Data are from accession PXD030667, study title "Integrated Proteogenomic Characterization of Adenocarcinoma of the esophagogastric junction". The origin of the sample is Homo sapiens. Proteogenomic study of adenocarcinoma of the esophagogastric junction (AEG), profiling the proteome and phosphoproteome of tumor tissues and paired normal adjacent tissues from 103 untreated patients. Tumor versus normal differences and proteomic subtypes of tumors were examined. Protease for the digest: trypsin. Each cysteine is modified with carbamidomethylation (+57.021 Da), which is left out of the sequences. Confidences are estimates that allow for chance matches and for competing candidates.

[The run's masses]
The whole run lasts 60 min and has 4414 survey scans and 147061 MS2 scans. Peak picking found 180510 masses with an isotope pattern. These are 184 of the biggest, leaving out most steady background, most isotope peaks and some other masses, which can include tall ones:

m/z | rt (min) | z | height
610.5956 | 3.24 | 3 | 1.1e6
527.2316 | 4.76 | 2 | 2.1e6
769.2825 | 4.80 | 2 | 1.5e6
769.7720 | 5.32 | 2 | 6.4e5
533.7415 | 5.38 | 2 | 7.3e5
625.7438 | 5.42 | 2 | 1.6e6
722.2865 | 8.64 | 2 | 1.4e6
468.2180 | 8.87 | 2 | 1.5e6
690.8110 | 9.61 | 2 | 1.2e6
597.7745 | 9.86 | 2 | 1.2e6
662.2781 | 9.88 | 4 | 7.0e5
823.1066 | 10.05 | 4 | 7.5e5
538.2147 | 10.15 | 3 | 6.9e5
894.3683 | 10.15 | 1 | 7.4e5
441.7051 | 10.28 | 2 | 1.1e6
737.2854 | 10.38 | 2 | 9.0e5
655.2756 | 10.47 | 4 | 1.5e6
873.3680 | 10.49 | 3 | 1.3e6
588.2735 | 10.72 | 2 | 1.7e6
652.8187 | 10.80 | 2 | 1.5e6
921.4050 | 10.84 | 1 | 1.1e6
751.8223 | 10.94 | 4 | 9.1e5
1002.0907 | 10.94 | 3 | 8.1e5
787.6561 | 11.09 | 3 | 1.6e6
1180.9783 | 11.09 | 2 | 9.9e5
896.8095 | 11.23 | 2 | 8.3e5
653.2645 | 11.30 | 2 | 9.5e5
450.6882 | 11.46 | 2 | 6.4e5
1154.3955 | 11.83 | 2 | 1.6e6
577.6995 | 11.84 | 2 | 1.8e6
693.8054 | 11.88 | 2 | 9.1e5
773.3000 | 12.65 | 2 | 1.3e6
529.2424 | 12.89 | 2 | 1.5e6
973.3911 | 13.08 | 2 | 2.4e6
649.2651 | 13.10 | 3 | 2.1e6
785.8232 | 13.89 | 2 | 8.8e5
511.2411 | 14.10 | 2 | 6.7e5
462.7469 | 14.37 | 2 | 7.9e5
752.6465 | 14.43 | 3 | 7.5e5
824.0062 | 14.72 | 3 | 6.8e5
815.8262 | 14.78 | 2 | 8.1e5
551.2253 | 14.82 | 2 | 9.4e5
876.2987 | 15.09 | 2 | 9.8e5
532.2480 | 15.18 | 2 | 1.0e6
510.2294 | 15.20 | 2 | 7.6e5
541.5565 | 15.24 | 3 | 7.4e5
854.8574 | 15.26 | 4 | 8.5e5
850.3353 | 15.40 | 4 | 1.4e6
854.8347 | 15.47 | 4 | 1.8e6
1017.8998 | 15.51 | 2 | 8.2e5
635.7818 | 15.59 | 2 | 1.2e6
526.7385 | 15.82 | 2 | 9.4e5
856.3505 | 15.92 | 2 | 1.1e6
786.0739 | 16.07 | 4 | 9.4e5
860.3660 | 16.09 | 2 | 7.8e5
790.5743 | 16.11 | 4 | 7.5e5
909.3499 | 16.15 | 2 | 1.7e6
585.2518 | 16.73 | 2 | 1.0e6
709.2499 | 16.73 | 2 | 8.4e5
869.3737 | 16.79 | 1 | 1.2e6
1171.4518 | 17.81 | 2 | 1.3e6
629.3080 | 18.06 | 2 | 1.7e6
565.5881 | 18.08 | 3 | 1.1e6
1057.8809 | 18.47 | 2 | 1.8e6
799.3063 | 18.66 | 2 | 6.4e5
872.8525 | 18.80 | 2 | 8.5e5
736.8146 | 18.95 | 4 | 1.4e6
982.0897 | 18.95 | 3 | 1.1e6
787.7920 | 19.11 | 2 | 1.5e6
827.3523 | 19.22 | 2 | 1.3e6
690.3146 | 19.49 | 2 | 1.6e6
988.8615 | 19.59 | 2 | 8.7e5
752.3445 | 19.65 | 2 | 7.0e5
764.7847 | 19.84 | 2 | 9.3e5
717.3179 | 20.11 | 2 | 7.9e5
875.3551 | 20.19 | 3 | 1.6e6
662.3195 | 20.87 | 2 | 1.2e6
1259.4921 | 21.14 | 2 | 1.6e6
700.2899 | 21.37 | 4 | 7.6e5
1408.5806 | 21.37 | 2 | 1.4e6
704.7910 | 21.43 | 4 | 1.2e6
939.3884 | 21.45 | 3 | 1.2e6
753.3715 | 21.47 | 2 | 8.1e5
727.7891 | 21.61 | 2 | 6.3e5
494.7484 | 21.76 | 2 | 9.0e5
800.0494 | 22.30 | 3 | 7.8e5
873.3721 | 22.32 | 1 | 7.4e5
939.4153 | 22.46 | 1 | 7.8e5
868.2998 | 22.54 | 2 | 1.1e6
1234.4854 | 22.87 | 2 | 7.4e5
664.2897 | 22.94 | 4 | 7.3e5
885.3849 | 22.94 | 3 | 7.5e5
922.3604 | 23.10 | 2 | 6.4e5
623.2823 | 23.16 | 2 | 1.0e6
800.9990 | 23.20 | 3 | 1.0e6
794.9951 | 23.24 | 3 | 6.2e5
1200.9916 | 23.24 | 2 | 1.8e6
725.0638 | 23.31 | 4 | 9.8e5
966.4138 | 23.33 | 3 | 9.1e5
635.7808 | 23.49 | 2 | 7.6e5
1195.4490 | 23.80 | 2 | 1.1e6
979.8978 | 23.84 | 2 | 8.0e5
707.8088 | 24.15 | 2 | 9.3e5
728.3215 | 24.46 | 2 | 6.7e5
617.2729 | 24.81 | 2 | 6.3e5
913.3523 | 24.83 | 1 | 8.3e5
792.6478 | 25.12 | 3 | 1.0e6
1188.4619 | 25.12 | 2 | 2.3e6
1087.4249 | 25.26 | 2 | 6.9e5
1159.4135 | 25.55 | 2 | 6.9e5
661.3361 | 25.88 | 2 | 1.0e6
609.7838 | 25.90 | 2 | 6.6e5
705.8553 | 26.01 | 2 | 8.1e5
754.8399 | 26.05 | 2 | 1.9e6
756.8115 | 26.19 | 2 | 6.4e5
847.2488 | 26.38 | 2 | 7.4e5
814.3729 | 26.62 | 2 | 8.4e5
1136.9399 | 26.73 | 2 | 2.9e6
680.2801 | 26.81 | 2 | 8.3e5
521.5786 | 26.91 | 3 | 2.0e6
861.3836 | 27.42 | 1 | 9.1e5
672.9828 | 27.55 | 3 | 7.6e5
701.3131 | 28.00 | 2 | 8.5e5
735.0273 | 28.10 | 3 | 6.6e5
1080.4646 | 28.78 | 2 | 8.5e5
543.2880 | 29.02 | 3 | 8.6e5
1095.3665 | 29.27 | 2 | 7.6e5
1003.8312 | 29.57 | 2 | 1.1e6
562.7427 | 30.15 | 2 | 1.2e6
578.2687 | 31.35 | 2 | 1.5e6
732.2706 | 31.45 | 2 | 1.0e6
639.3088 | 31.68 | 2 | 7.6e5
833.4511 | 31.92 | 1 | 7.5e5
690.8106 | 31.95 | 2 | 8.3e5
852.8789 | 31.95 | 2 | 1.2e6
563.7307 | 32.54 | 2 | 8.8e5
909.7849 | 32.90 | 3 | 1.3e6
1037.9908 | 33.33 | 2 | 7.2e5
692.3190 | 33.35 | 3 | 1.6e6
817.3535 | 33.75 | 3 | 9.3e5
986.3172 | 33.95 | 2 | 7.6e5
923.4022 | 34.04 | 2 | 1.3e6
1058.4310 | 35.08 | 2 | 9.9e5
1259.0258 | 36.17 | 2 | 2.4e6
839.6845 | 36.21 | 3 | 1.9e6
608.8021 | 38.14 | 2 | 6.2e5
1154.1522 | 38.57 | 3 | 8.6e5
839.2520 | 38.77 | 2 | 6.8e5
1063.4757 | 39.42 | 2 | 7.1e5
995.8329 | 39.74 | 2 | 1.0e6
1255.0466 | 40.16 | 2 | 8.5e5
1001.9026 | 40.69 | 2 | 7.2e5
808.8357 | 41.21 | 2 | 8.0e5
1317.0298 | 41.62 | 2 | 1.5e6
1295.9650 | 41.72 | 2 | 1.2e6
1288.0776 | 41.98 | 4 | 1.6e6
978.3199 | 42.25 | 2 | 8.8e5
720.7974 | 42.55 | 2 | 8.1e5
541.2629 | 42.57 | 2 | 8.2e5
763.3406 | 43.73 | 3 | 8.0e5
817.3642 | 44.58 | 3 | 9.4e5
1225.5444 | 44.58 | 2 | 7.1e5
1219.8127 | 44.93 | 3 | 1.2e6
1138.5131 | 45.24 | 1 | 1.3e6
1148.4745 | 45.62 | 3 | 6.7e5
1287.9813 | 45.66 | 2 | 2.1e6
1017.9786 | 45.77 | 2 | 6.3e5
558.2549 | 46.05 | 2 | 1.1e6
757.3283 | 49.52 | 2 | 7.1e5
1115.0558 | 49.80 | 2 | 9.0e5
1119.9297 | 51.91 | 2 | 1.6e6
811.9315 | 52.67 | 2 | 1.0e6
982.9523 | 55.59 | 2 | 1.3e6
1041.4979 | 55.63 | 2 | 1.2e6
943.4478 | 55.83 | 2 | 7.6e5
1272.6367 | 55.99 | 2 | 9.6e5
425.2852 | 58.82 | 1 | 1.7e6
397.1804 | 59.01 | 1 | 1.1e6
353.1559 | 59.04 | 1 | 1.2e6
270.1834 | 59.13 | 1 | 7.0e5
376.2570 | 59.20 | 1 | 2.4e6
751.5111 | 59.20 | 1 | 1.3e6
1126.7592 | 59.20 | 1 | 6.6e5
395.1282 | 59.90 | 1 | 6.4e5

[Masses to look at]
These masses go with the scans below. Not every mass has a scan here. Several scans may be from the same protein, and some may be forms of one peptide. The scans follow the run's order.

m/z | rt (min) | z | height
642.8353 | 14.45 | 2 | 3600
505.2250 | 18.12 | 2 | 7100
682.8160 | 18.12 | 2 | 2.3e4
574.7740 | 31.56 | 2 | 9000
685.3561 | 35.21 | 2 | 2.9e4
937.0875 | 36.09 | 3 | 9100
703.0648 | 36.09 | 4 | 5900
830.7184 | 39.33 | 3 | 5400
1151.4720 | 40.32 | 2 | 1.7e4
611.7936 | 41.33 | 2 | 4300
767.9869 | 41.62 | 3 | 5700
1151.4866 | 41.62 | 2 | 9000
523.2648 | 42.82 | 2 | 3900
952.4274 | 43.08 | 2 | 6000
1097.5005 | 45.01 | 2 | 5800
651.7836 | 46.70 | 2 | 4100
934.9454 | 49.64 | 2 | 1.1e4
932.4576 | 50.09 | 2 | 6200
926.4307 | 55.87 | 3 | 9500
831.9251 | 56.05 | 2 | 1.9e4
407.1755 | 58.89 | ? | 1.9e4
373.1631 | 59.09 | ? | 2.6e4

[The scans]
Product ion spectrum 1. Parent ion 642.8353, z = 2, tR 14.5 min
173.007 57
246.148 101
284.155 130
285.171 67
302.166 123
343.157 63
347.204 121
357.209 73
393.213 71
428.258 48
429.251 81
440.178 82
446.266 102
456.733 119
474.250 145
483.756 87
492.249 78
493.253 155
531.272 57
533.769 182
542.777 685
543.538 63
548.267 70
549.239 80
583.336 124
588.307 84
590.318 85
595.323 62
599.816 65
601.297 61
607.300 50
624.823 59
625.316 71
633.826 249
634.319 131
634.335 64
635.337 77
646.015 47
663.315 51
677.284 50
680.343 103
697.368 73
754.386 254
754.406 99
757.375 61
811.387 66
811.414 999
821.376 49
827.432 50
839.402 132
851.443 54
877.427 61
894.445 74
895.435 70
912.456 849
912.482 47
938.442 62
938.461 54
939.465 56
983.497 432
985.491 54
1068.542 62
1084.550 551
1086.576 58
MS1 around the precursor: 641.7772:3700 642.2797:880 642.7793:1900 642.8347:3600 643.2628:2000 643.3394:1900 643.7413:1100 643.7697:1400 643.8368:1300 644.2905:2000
Annotation:
347.204 y(3)
446.266 y(4)
583.336 y(5)
697.368 y(6)
754.386 y(7)
811.414 y(8)
912.456 y(9)
456.733 y(9)^2
983.497 y(10)
492.249 y(10)^2
1084.550 y(11)
542.777 y(11)^2
302.166 b(3)
474.250 b(5)
531.272 b(6)
588.307 b(7)
839.402 b(9)
938.461 b(10)
428.258 y(4)-H2O
429.251 y(4)-NH3
680.343 y(6)-NH3
894.445 y(9)-H2O
895.435 y(9)-NH3
533.769 y(11)-H2O^2
590.318 y(12)-H2O^2
284.155 b(3)-H2O
821.376 b(9)-H2O
633.826 prec-H2O^2
634.319 prec-NH3^2
939.465 b(10) isotope
Best hit: SLTATGGNHVTAR
Match probability: 99%

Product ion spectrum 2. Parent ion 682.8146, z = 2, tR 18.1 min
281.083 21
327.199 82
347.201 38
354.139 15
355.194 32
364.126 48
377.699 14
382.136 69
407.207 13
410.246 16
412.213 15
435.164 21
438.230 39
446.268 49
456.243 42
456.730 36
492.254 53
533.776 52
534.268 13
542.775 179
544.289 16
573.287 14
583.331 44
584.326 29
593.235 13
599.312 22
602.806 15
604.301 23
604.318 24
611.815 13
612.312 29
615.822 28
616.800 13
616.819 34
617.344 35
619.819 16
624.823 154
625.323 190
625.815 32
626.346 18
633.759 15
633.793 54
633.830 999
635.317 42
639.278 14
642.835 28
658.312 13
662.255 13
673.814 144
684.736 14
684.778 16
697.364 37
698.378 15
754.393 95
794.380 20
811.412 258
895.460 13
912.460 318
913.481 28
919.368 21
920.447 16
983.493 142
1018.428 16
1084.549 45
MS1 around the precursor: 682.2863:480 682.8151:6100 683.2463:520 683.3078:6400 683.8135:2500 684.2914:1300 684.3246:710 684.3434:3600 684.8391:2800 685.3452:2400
Against scan 1, the neutral mass is about 79.96 Da heavier. Recurring here: scan 1's y(7), y(8), y(9), y(9)^2, y(10), y(10)^2, y(11) and y(11)^2. Shifted by that mass: that scan's b(9) to 919.368, b(10) to 1018.428.
Annotation:
347.201 y(3)
446.268 y(4)
583.331 y(5)
697.364 y(6)
754.393 y(7)
377.699 y(7)^2
811.412 y(8)
912.460 y(9)
456.730 y(9)^2
983.493 y(10)
492.254 y(10)^2
1084.549 y(11)
542.775 y(11)^2
599.312 y(12)^2
281.083 b(2)
382.136 b(3)
919.368 b(9)
1018.428 b(10)
794.380 y(8)-NH3
533.776 y(11)-H2O^2
534.268 y(11)-NH3^2
364.126 b(3)-H2O
355.194 b(4)-H3PO4
435.164 b(4)-H2O
456.243 b(5)-H3PO4
593.235 b(6)-H2O
920.447 b(10)-H3PO4
354.139 a(3)
633.830 prec-H3PO4^2
673.814 prec-H2O^2
Best hit: S(+79.97)LTATGGNHVTAR
Match probability: 99%

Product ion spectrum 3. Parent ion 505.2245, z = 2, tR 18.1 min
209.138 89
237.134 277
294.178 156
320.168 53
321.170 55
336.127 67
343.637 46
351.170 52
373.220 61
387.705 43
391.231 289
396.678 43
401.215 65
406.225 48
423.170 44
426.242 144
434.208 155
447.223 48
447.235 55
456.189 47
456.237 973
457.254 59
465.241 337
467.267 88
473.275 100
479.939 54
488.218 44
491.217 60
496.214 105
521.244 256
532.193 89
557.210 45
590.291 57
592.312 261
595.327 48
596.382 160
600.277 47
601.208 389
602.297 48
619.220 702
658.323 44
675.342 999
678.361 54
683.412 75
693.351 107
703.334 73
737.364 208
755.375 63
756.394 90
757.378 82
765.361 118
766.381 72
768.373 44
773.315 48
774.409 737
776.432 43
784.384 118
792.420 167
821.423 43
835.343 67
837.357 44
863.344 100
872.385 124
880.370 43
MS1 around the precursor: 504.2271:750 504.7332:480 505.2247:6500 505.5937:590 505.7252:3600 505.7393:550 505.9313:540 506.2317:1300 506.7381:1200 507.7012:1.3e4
Annotation:
294.178 y(2)
391.231 y(3)
592.312 y(5)
773.315 y(6)
872.385 y(7)
237.134 b(2)
532.193 b(4)
619.220 b(5)
863.344 b(7)
373.220 y(3)-H2O
675.342 y(6)-H3PO4
774.409 y(7)-H3PO4
387.705 y(7)-H3PO4^2
320.168 b(3)-H3PO4
434.208 b(4)-H3PO4
521.244 b(5)-H3PO4
601.208 b(5)-H2O
765.361 b(7)-H3PO4
423.170 b(7)-H2O^2
209.138 a(2)
835.343 a(7)
456.237 prec-H3PO4^2
496.214 prec-H2O^2
Best hit: HVT(+79.97)NSPFK
Match probability: 85%
Other candidates: HVTNS(+79.97)PFK (10%)

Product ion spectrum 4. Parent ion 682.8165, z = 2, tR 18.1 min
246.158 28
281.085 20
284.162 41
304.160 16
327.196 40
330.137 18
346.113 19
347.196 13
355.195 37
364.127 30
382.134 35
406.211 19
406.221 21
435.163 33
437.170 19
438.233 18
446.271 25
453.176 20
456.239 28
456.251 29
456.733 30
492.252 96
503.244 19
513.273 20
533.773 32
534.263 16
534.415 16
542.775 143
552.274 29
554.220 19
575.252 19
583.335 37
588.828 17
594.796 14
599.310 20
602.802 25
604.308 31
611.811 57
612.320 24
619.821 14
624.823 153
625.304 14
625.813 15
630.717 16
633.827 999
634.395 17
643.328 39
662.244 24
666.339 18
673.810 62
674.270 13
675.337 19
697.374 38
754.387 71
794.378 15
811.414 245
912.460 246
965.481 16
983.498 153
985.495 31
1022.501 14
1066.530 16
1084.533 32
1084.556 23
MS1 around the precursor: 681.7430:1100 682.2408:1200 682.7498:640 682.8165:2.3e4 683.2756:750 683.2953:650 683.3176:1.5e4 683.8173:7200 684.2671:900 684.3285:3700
The same precursor as scan 2 and at about the same time. The peaks in common include that scan's y(8), y(9), y(9)^2, y(10), y(10)^2, y(11), y(11)^2 and y(12)^2.
Annotation:
246.158 y(2)
446.271 y(4)
583.335 y(5)
697.374 y(6)
754.387 y(7)
811.414 y(8)
406.211 y(8)^2
912.460 y(9)
456.733 y(9)^2
983.498 y(10)
492.252 y(10)^2
1084.556 y(11)
542.775 y(11)^2
599.310 y(12)^2
281.085 b(2)
382.134 b(3)
453.176 b(4)
554.220 b(5)
794.378 y(8)-NH3
965.481 y(10)-H2O
1066.530 y(11)-H2O
533.773 y(11)-H2O^2
534.263 y(11)-NH3^2
284.162 b(3)-H3PO4
364.127 b(3)-H2O
355.195 b(4)-H3PO4
435.163 b(4)-H2O
456.251 b(5)-H3PO4
513.273 b(6)-H3PO4
633.827 prec-H3PO4^2
673.810 prec-H2O^2
330.137 internal TGGN
Best hit: S(+79.97)LTATGGNHVTAR
Match probability: 98%

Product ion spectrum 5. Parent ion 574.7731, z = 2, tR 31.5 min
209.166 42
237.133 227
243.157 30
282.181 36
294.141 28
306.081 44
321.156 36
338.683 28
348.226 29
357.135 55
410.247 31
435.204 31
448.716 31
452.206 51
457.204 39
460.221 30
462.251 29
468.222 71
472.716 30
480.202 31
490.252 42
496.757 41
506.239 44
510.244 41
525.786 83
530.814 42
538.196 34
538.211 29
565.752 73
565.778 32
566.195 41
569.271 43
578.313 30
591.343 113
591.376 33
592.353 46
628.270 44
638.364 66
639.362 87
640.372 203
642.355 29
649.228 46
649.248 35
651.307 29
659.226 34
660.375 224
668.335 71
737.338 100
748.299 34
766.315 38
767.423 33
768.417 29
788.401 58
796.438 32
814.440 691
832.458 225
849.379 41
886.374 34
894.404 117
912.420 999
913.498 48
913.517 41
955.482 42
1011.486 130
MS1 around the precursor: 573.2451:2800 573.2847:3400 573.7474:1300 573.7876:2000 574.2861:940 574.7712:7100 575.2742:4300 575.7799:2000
Annotation:
591.343 y(5)
912.420 y(8)
1011.486 y(9)
506.239 y(9)^2
237.133 b(2)
660.375 y(6)-H3PO4
814.440 y(8)-H3PO4
894.404 y(8)-H2O
913.517 y(9)-H3PO4
460.221 b(5)-H3PO4
525.786 prec-H3PO4^2
565.778 prec-H2O^2
566.195 internal PGS(+79.97)PF
Best hit: HVPGS(+79.97)PFTVK
Match probability: 90%

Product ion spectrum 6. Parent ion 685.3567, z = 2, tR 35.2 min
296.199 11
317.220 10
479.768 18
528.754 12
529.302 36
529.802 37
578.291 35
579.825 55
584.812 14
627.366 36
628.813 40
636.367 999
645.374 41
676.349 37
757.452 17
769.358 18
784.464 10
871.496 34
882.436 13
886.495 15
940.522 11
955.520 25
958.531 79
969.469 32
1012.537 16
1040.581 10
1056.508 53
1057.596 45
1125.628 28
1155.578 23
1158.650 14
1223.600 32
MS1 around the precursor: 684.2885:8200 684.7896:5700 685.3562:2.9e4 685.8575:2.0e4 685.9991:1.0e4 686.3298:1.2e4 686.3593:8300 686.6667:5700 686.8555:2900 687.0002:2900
Annotation:
317.220 y(3)
1056.508 y(9)
528.754 y(9)^2
1155.578 y(10)
578.291 y(10)^2
628.813 y(11)^2
1223.600 b(11)
529.302 y(5)-H2O
958.531 y(9)-H3PO4
479.768 y(9)-H3PO4^2
1057.596 y(10)-H3PO4
1158.650 y(11)-H3PO4
579.825 y(11)-H3PO4^2
296.199 b(3)-H2O
955.520 b(9)-H3PO4
1012.537 b(10)-H3PO4
1125.628 b(11)-H3PO4
636.367 prec-H3PO4^2
676.349 prec-H2O^2
Best hit: LTVTS(+79.97)LQETGLK
Match probability: 45%
Other candidates: LTVTSLQET(+79.97)GLK (30%); LTVT(+79.97)SLQETGLK (20%)

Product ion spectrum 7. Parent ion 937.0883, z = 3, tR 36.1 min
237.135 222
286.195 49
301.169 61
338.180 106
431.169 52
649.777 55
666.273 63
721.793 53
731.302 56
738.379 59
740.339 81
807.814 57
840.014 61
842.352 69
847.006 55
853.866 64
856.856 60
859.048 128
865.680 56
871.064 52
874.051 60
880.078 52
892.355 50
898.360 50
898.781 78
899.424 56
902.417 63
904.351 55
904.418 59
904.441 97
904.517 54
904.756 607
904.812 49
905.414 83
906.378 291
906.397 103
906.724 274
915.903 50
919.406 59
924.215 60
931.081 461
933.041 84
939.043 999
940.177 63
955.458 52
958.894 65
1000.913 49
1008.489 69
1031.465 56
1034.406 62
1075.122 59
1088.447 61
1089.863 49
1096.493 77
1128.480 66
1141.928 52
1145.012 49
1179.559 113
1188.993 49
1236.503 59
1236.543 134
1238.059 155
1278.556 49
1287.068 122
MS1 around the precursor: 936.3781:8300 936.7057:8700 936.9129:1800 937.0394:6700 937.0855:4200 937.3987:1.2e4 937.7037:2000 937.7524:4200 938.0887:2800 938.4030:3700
Annotation:
740.339 y(12)^2
1236.543 y(21)^2
1287.068 y(22)^2
237.135 b(2)
338.180 b(3)
919.406 y(7)-NH3
1278.556 y(22)-NH3^2
931.081 prec-H2O^3
Best hit: VHTPSGAVEECYVSELDS(+79.97)DKHTIR
Match probability: 25%
Other candidates: VHTPSGAVEECYVS(+79.97)ELDSDKHTIR (20%); VHTPSGAVEECYVSELDSDKHT(+79.97)IR (5%); none of these (50%)

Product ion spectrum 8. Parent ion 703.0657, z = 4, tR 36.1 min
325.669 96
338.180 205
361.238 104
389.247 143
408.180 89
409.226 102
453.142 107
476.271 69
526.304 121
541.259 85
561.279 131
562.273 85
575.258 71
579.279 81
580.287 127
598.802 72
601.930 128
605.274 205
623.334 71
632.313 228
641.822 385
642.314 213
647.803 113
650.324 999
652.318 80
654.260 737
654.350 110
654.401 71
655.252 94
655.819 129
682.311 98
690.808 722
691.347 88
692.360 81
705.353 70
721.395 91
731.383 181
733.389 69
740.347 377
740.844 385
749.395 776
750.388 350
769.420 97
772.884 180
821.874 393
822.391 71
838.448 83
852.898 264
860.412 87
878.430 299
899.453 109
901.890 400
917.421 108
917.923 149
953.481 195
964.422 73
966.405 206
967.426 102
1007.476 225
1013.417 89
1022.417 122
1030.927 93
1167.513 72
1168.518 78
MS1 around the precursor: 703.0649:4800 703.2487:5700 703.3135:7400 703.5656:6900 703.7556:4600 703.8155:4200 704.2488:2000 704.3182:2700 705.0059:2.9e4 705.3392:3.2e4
Annotation:
389.247 y(3)
526.304 y(4)
654.401 y(5)
769.420 y(6)
690.808 y(11)^2
740.347 y(12)^2
821.874 y(13)^2
901.890 y(14)^2
966.405 y(15)^2
1030.927 y(16)^2
338.180 b(3)
579.279 b(6)
650.324 b(7)
325.669 b(7)^2
749.395 b(8)
878.430 b(9)
1007.476 b(10)
1167.513 b(11)
838.448 y(7)-H3PO4
953.481 y(8)-H3PO4
641.822 y(11)-H3PO4^2
682.311 y(11)-NH3^2
691.347 y(12)-H3PO4^2
772.884 y(13)-H3PO4^2
852.898 y(14)-H3PO4^2
917.421 y(15)-H3PO4^2
1022.417 y(16)-NH3^2
561.279 b(6)-H2O
632.313 b(7)-H2O
731.383 b(8)-H2O
860.412 b(9)-H2O
575.258 b(11)-H2O^2
721.395 a(8)
453.142 internal ECY
541.259 internal PSGAVE
740.844 y(12)^2 isotope
917.923 y(15)-H3PO4^2 isotope
1168.518 b(11) isotope
Best hit: VHTPSGAVEECYVSELDS(+79.97)DKHTIR
Match probability: 90%
Other candidates: VHTPSGAVEECYVS(+79.97)ELDSDKHTIR (10%)

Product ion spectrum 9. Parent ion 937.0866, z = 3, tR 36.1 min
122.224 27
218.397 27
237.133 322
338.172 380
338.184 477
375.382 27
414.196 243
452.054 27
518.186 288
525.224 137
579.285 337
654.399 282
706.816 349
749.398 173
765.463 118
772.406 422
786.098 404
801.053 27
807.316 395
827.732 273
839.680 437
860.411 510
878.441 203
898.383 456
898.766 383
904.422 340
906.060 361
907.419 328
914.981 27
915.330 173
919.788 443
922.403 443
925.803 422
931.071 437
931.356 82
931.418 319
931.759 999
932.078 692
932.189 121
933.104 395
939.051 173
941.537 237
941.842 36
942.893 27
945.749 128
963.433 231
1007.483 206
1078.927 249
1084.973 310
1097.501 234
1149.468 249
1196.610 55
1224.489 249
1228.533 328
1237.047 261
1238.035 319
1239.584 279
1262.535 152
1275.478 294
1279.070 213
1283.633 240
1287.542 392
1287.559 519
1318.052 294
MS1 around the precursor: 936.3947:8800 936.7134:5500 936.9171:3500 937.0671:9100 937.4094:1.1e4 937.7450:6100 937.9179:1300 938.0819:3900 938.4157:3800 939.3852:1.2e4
The same neutral mass as scan 8, at another charge and at about the same time. A modification may sit on another residue here, which would move the fragments between the two sites. The peaks in common include that scan's b(3), b(6), b(8), b(9), b(10) and y(5).
Annotation:
654.399 y(5)
237.133 b(2)
338.184 b(3)
579.285 b(6)
749.398 b(8)
878.441 b(9)
1007.483 b(10)
1318.052 b(23)^2
1196.610 y(10)-NH3
1283.633 y(11)-NH3
860.411 b(9)-H2O
904.422 prec-H3PO4^3
931.071 prec-H2O^3
931.418 prec-NH3^3
931.759 prec-NH3^3 isotope
Best hit: VHTPSGAVEECY(+79.97)VSELDSDKHTIR
Match probability: 55%
Other candidates: VHTPSGAVEECYVS(+79.97)ELDSDKHTIR (25%); VHTPSGAVEECYVSELDS(+79.97)DKHTIR (10%)

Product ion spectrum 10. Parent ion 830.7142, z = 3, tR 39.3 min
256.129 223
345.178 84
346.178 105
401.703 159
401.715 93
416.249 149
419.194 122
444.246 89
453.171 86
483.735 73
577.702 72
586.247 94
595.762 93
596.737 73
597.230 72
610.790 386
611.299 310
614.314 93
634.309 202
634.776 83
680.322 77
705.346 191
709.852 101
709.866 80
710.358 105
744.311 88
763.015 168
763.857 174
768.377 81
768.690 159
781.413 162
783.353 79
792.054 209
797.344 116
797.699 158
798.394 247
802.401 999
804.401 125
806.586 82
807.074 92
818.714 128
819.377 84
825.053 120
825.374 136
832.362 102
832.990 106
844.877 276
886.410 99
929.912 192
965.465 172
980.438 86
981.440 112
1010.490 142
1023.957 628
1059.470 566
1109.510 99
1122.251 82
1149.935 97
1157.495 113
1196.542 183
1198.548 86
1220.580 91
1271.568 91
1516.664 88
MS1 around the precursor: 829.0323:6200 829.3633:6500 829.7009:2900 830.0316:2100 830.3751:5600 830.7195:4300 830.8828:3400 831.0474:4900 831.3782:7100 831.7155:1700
Annotation:
634.309 y(6)
705.346 y(7)
802.401 y(8)
401.703 y(8)^2
965.465 y(9)
1220.580 y(12)
610.790 y(12)^2
886.410 y(16)^2
929.912 y(17)^2
980.438 y(18)^2
1023.957 y(19)^2
1059.470 y(20)^2
797.699 y(23)^3
444.246 b(5)
1157.495 b(11)
844.877 b(16)^2
1010.490 y(20)-H3PO4^2
256.129 b(3)-H2O
614.314 b(7)-H2O
1109.510 b(23)-H3PO4^2
416.249 a(5)
825.053 prec-NH3^3
Best hit: VSSVASTSS(+79.97)DRIPSAYPAGLSSDR
Match probability: 65%
Other candidates: VSSVASTS(+79.97)SDRIPSAYPAGLSSDR (20%); none of these (15%)

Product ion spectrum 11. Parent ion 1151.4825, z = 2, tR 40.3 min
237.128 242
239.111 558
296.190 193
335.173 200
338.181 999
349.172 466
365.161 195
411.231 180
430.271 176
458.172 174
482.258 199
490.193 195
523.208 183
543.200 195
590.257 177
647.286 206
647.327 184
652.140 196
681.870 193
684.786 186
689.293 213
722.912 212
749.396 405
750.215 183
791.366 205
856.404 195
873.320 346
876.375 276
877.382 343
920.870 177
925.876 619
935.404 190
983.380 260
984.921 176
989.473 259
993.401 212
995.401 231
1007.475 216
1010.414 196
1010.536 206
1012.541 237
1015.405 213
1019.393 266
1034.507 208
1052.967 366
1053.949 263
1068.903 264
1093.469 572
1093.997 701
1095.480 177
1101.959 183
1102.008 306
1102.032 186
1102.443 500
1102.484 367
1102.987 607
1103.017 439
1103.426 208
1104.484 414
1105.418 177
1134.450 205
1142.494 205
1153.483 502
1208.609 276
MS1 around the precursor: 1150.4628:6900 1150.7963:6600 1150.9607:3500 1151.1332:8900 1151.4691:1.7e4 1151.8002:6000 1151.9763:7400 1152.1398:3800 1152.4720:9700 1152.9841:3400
Compared with scan 8, the neutral mass is about 507.28 Da lighter. The peaks in common include that scan's b(3), b(8) and b(10).
Annotation:
349.172 y(3)
873.320 y(7)
1101.959 y(19)^2
338.181 b(3)
749.396 b(8)
1007.475 b(10)
689.293 y(6)-NH3
1052.967 y(19)-H3PO4^2
989.473 b(10)-H2O
1102.484 prec-H3PO4^2
1142.494 prec-H2O^2
1102.987 prec-H3PO4^2 isotope
Best hit: VHTPSGAVEECYVS(+79.97)ELDSDK
Match probability: 85%
Other candidates: none of these (15%)

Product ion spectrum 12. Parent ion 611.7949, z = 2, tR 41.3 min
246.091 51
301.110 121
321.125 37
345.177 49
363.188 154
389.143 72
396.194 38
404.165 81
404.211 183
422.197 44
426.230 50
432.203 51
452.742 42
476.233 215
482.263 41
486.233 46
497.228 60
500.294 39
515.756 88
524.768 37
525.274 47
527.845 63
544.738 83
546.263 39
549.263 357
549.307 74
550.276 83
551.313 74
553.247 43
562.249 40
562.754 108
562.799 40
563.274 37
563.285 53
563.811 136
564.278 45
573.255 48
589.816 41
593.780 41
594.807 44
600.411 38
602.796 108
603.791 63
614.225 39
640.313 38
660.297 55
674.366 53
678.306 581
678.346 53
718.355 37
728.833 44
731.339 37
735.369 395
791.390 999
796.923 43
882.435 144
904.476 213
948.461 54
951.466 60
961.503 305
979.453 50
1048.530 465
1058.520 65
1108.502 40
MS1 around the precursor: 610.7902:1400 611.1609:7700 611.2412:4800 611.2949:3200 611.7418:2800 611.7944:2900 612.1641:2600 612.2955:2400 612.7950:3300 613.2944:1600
Annotation:
363.188 y(3)
549.263 y(4)
678.306 y(5)
791.390 y(6)
396.194 y(6)^2
904.476 y(7)
452.742 y(7)^2
961.503 y(8)
1048.530 y(9)
524.768 y(9)^2
432.203 b(5)
345.177 y(3)-H2O
660.297 y(5)-H2O
515.756 y(9)-H2O^2
301.110 b(4)-H2O
404.211 a(5)
602.796 prec-H2O^2
525.274 y(9)^2 isotope
Best hit: SSSGLLEWESK
Match probability: 99%

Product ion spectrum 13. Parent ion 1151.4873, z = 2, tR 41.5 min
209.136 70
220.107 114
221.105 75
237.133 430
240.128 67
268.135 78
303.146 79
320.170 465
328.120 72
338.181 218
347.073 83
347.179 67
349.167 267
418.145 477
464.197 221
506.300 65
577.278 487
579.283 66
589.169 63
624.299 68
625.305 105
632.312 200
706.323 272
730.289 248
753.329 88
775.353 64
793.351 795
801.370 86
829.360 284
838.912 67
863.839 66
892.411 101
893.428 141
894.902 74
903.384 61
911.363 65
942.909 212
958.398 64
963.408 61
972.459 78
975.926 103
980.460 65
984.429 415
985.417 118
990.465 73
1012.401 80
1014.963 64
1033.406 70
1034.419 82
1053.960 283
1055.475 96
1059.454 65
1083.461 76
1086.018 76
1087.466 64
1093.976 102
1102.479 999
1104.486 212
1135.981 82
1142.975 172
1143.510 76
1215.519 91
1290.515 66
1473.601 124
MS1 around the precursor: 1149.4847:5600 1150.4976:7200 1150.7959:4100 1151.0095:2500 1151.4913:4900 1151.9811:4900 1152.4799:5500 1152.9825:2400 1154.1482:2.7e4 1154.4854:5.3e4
Annotation:
349.167 y(3)
464.197 y(4)
577.278 y(5)
706.323 y(6)
793.351 y(7)
892.411 y(8)
1055.475 y(9)
1215.519 y(10)
1473.601 y(12)
942.909 y(17)^2
1033.406 y(18)^2
237.133 b(2)
418.145 b(3)
730.289 b(7)
829.360 b(8)
958.398 b(9)
775.353 y(7)-H2O
984.429 y(18)-H3PO4^2
320.170 b(3)-H3PO4
632.312 b(7)-H3PO4
209.136 a(2)
1102.479 prec-H3PO4^2
1142.975 prec-NH3^2
Best hit: VHT(+79.97)PSGAVEECYVSELDSDK
Match probability: 80%
Other candidates: VHTPS(+79.97)GAVEECYVSELDSDK (20%)

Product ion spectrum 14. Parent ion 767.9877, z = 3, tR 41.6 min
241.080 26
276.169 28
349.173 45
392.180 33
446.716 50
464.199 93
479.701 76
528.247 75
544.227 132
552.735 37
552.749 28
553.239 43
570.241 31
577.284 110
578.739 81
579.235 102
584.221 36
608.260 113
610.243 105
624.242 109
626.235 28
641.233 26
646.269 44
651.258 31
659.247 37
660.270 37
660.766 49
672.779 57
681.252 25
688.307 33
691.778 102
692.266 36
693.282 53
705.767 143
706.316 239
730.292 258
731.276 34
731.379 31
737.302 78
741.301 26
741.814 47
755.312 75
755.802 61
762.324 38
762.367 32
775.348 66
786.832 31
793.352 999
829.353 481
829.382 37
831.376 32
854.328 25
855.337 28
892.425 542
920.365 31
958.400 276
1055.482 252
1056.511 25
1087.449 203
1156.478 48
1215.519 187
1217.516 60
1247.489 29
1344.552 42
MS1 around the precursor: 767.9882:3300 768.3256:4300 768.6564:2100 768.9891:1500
Annotation:
349.173 y(3)
464.199 y(4)
577.284 y(5)
706.316 y(6)
793.352 y(7)
892.425 y(8)
446.716 y(8)^2
1055.482 y(9)
528.247 y(9)^2
1215.519 y(10)
608.260 y(10)^2
1344.552 y(11)
672.779 y(11)^2
737.302 y(12)^2
786.832 y(13)^2
659.247 b(6)
730.292 b(7)
829.353 b(8)
958.400 b(9)
479.701 b(9)^2
1087.449 b(10)
544.227 b(10)^2
1247.489 b(11)
624.242 b(11)^2
705.767 b(12)^2
755.312 b(13)^2
688.307 y(6)-H2O
775.348 y(7)-H2O
584.221 b(5)-H2O
641.233 b(6)-H2O
731.379 b(8)-H3PO4
854.328 b(15)-H2O^2
762.324 prec-NH3^3
Best hit: VHT(+79.97)PSGAVEECYVSELDSDK
Match probability: 85%
Other candidates: VHTPS(+79.97)GAVEECYVSELDSDK (10%)

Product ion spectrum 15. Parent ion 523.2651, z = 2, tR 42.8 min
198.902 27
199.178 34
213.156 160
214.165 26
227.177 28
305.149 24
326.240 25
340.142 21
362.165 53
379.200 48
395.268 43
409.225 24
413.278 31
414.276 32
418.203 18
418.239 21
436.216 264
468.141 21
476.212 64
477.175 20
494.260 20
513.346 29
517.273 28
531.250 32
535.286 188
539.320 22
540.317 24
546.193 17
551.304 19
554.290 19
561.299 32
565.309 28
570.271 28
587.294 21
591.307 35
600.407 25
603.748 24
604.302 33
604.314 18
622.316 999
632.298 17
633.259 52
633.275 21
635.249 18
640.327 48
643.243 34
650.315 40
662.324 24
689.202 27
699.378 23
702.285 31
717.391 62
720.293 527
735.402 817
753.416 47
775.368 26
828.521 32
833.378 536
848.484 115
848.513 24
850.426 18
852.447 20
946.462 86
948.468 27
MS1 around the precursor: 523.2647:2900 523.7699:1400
Annotation:
477.175 y(3)
633.259 y(5)
720.293 y(6)
833.378 y(7)
946.462 y(8)
213.156 b(2)
326.240 b(3)
413.278 b(4)
379.200 y(3)-H3PO4
436.216 y(4)-H3PO4
535.286 y(5)-H3PO4
622.316 y(6)-H3PO4
702.285 y(6)-H2O
735.402 y(7)-H3PO4
848.484 y(8)-H3PO4
395.268 b(4)-H2O
Best hit: VLISVGS(+79.97)YK
Match probability: 99%

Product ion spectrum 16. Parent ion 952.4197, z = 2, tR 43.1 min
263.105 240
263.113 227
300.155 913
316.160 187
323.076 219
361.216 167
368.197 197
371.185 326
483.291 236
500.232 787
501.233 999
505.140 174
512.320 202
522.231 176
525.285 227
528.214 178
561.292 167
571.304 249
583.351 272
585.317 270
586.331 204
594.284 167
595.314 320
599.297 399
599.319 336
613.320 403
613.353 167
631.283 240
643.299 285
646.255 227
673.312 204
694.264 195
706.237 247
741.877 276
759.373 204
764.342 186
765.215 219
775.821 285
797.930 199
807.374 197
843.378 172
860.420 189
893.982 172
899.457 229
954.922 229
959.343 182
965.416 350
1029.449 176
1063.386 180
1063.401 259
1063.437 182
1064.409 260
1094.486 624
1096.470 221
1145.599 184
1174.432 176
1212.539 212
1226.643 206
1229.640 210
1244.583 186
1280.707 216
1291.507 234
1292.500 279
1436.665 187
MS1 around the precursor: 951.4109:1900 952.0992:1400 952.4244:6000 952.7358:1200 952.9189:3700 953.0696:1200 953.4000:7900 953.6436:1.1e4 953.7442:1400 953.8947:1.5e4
Annotation:
361.216 y(3)
595.314 y(5)
1063.401 y(9)
1291.507 y(11)
646.255 y(11)^2
300.155 b(3)
371.185 b(4)
500.232 b(5)
613.320 b(6)
965.416 y(9)-H3PO4
1174.432 y(10)-H2O
585.317 a(6)
1064.409 y(9) isotope
1292.500 y(11) isotope
Best hit: VEAAEIVEGEDS(+79.97)AYSVR
Match probability: 90%

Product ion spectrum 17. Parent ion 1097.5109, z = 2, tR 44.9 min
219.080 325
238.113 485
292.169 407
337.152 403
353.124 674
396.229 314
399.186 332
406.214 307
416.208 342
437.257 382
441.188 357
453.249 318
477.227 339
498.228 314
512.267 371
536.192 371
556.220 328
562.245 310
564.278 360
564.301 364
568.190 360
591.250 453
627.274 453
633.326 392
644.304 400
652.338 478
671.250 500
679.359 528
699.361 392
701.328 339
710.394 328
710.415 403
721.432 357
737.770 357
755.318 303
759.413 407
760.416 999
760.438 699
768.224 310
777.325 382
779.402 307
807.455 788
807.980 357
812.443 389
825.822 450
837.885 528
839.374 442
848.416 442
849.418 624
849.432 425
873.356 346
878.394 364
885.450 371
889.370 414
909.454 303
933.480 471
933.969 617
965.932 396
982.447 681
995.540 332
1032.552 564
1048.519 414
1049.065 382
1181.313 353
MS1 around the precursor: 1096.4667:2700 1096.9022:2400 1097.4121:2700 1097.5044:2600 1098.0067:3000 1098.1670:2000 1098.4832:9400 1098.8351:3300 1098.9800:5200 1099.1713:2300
Annotation:
759.413 y(7)
982.447 y(18)^2
399.186 b(4)
812.443 y(8)-H2O
849.432 y(16)-H3PO4^2
933.480 y(18)-H3PO4^2
1048.519 prec-H3PO4^2
Best hit: TEPACVS(+79.97)PIQNSAPVSDLTK
Match probability: 25%
Other candidates: TEPACVSPIQNS(+79.97)APVSDLTK (25%); none of these (50%)

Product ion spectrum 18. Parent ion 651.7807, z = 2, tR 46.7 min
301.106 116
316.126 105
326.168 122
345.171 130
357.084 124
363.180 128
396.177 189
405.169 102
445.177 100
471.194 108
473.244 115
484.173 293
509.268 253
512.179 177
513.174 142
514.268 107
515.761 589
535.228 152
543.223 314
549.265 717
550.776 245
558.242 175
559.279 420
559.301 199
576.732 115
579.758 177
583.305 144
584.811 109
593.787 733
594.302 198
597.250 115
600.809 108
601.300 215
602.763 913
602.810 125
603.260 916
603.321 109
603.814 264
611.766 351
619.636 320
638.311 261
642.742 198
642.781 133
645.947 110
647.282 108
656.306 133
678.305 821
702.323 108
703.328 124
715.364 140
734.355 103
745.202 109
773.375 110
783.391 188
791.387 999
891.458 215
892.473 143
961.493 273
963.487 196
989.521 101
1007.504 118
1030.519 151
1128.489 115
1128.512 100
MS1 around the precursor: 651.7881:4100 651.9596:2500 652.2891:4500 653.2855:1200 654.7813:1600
Relative to scan 12, the neutral mass is about 79.97 Da heavier. The peaks in common include scan 12's y(3), y(4), y(5), y(6) and y(8). Shifted by that mass: that scan's b(5) to 512.179, y(9) to 1128.489.
Annotation:
363.180 y(3)
549.265 y(4)
678.305 y(5)
791.387 y(6)
961.493 y(8)
1128.489 y(9)
512.179 b(5)
345.171 y(3)-H2O
773.375 y(6)-H2O
1030.519 y(9)-H3PO4
515.761 y(9)-H3PO4^2
559.279 y(10)-H3PO4^2
642.781 prec-H2O^2
Best hit: SSS(+79.97)GLLEWESK
Match probability: 99%

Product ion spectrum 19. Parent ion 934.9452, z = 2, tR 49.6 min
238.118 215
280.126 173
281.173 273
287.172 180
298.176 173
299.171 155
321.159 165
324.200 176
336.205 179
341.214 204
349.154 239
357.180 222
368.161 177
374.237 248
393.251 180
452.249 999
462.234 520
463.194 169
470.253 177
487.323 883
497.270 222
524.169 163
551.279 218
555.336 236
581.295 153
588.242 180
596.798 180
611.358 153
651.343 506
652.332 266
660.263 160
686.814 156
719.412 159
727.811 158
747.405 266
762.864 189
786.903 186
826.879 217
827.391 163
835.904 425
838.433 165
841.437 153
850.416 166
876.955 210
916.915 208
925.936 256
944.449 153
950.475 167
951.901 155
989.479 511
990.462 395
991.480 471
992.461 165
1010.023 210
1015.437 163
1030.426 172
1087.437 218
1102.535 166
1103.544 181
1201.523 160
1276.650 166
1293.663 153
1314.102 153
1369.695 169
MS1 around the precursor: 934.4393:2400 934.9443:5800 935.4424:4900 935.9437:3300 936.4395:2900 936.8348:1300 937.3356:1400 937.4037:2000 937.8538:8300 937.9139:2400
Annotation:
374.237 y(3)
487.323 y(4)
1030.426 y(8)
1087.437 y(9)
686.814 y(12)^2
497.270 b(5)
989.479 y(9)-H3PO4
1102.535 y(10)-H3PO4
826.879 y(15)-NH3^2
280.126 b(3)-NH3
551.279 b(6)-NH3
651.343 b(7)-H2O
652.332 b(7)-NH3
925.936 prec-H2O^2
298.176 internal PSI
1103.544 y(10)-H3PO4 isotope
Best hit: QAPSIATIGS(+79.97)TCDLNLK
Match probability: 60%
Other candidates: QAPSIATIGST(+79.97)CDLNLK (25%)

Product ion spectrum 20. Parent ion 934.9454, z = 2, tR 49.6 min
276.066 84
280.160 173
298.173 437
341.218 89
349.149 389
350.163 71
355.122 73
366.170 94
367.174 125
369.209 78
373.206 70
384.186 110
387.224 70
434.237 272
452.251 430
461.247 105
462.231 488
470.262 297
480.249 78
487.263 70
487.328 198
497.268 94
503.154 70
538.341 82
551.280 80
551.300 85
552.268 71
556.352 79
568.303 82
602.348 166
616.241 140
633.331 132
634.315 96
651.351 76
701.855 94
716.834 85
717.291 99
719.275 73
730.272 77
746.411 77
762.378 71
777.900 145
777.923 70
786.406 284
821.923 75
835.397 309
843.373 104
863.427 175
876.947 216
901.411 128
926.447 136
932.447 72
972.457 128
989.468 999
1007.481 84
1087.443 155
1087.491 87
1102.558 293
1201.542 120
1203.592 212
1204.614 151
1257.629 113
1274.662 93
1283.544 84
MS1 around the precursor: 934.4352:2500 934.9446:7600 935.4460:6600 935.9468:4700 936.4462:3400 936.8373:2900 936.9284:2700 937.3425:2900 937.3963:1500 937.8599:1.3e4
Annotation:
487.328 y(4)
602.348 y(5)
762.378 y(6)
863.427 y(7)
1087.443 y(9)
835.397 y(15)^2
384.186 b(4)
497.268 b(5)
568.303 b(6)
932.447 y(8)-H3PO4
989.468 y(9)-H3PO4
1102.558 y(10)-H3PO4
1203.592 y(11)-H3PO4
1283.544 y(11)-H2O
786.406 y(15)-H3PO4^2
821.923 y(16)-H3PO4^2
366.170 b(4)-H2O
480.249 b(5)-NH3
551.280 b(6)-NH3
651.351 b(7)-H2O
298.173 internal PSI
341.218 internal LNL
369.209 internal APSI
373.206 internal SIAT
470.262 internal PSIAT
Best hit: QAPSIATIGS(+79.97)TCDLNLK
Match probability: 98%

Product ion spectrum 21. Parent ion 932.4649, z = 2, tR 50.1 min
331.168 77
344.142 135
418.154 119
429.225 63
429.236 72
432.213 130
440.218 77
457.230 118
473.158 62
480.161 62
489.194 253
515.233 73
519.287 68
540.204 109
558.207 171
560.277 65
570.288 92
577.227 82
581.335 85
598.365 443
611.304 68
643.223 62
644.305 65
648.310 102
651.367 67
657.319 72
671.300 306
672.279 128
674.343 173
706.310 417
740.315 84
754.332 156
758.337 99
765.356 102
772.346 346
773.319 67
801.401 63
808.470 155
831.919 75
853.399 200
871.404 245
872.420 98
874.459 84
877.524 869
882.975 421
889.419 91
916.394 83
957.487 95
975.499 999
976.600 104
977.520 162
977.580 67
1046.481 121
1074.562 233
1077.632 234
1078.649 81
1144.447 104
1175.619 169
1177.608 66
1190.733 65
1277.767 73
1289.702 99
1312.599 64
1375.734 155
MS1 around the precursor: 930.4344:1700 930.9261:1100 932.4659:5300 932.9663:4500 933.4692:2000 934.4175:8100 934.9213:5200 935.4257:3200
Annotation:
598.365 y(5)
765.356 y(6)
975.499 y(8)
1074.562 y(9)
1175.619 y(10)
1375.734 y(12)
418.154 b(4)
489.194 b(5)
889.419 b(9)
581.335 y(5)-NH3
877.524 y(8)-H3PO4
957.487 y(8)-H2O
976.600 y(9)-H3PO4
1077.632 y(10)-H3PO4
1190.733 y(11)-H3PO4
1277.767 y(12)-H3PO4
558.207 b(6)-H2O
671.300 b(7)-H2O
672.279 b(7)-NH3
772.346 b(8)-H2O
773.319 b(8)-NH3
871.404 b(9)-H2O
Best hit: SDSQASLTVPLS(+79.97)PQVVR
Match probability: 99%

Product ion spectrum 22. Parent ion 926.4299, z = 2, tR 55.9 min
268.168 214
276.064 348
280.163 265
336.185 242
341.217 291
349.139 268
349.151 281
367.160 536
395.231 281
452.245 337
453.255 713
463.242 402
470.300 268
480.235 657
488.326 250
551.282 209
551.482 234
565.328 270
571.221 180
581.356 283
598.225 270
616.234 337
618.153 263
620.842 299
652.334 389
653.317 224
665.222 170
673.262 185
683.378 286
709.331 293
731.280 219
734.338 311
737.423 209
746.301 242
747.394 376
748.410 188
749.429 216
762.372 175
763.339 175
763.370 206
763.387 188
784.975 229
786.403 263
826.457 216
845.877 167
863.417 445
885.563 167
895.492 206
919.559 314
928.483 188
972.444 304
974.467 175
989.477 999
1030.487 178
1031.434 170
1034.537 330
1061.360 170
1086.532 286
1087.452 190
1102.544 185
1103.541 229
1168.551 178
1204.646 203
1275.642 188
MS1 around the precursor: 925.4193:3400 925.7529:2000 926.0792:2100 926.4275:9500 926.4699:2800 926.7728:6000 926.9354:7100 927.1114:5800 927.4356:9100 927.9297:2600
Against scan 20, this peptide measures about 17.03 Da lighter. Shared peaks include scan 20's y(6), y(7) and y(9). Shifted by that mass: scan 20's b(4) to 367.160, b(6) to 551.282.
Annotation:
762.372 y(6)
863.417 y(7)
1087.452 y(9)
367.160 b(4)
551.282 b(6)
652.334 b(7)
470.300 y(4)-NH3
989.477 y(9)-H3PO4
1102.544 y(10)-H3PO4
734.338 y(13)-H2O^2
786.403 y(15)-H3PO4^2
349.151 b(4)-H2O
747.394 b(8)-H2O
341.217 internal LNL
1103.541 y(10)-H3PO4 isotope
Best hit: (-17.03)-QAPSIATIGS(+79.97)TCDLNLK
Match probability: 85%
Other candidates: none of these (15%)

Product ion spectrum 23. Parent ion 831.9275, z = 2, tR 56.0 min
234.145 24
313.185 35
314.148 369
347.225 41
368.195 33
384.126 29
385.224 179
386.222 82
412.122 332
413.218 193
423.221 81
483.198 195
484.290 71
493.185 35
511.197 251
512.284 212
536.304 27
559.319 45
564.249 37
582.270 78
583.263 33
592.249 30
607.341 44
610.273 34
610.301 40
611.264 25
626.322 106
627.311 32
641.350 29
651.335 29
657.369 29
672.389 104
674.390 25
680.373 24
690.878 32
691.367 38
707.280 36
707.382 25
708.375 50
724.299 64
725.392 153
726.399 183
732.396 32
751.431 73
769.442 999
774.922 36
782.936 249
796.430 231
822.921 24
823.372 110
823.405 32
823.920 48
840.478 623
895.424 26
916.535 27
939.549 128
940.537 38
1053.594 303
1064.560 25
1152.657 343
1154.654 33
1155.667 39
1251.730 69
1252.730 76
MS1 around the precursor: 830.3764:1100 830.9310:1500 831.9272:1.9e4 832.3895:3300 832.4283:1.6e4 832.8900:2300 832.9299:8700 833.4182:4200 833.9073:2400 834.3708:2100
Annotation:
234.145 y(2)
347.225 y(3)
672.389 y(6)
769.442 y(7)
385.224 y(7)^2
840.478 y(8)
939.549 y(9)
1053.594 y(10)
1152.657 y(11)
1251.730 y(12)
412.122 b(3)
511.197 b(4)
610.273 b(5)
724.299 b(6)
823.372 b(7)
751.431 y(7)-H2O
314.148 b(3)-H3PO4
413.218 b(4)-H3PO4
493.185 b(4)-H2O
512.284 b(5)-H3PO4
592.249 b(5)-H2O
626.322 b(6)-H3PO4
707.280 b(6)-NH3
725.392 b(7)-H3PO4
796.430 b(8)-H3PO4
384.126 a(3)
483.198 a(4)
582.270 a(5)
782.936 prec-H3PO4^2
822.921 prec-H2O^2
823.405 prec-NH3^2
313.185 internal VVN
423.221 internal PPLD
536.304 internal PPLDL
1252.730 y(12) isotope
Best hit: S(+79.97)PFVVNVAPPLDLSK
Match probability: 99%

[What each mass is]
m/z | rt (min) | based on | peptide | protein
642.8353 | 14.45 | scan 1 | SLTATGGNHVTAR | FLNC
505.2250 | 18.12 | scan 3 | HVT(+79.97)NSPFK (site uncertain) | FLNC
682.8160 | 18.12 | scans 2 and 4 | S(+79.97)LTATGGNHVTAR | FLNC
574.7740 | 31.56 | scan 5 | HVPGS(+79.97)PFTVK | FLNC (or a close relative)
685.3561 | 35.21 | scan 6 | LTVTS(+79.97)LQETGLK (site uncertain) | FLNC
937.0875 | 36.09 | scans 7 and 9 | VHTPSGAVEECY(+79.97)VSELDSDKHTIR (site uncertain) | FLNC
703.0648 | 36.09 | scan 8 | VHTPSGAVEECYVSELDS(+79.97)DKHTIR (site uncertain) | FLNC
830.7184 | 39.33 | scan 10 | VSSVASTSS(+79.97)DRIPSAYPAGLSSDR (site uncertain) | SMCR8
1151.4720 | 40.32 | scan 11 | VHTPSGAVEECYVS(+79.97)ELDSDK | FLNC
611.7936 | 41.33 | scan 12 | SSSGLLEWESK | HNRNPL
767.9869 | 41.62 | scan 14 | VHT(+79.97)PSGAVEECYVSELDSDK (site uncertain) | FLNC
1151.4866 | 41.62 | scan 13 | VHT(+79.97)PSGAVEECYVSELDSDK (site uncertain) | FLNC
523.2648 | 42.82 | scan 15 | VLISVGS(+79.97)YK | SMCR8
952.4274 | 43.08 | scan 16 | VEAAEIVEGEDS(+79.97)AYSVR | FLNC
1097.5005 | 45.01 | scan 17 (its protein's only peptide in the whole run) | TEPACVS(+79.97)PIQNSAPVSDLTK (only a guess) | BNC2, if the peptide is right (rests on one peptide)
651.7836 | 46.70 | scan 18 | SSS(+79.97)GLLEWESK | HNRNPL
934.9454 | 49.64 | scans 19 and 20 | QAPSIATIGS(+79.97)TCDLNLK | FLNC
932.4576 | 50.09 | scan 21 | SDSQASLTVPLS(+79.97)PQVVR | SMCR8
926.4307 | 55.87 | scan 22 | (-17.03)-QAPSIATIGS(+79.97)TCDLNLK | FLNC
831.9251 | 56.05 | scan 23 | S(+79.97)PFVVNVAPPLDLSK | FLNC
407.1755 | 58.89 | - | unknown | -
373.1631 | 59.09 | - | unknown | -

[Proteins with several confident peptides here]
- Scans 1, 2, 3, 4, 5, 6, 8, 9, 11, 13, 14, 16, 19, 20, 22 and 23: 9 peptides of Filamin-C (FLNC, Q14315). These scans cover residues 954-968, 1279-1291, 2023-2030, 2118-2127, 2143-2159, 2261-2277, 2411-2422 and 2444-2467 of its 2725 residues. 1 of the peptides could also come from a close relative. Scan 7 may belong here too.
- Scans 10, 15 and 21: 3 peptides of Guanine nucleotide exchange protein SMCR8 (SMCR8, Q8TEV9). These scans cover residues 411-419, 487-503 and 678-701 of its 937 residues.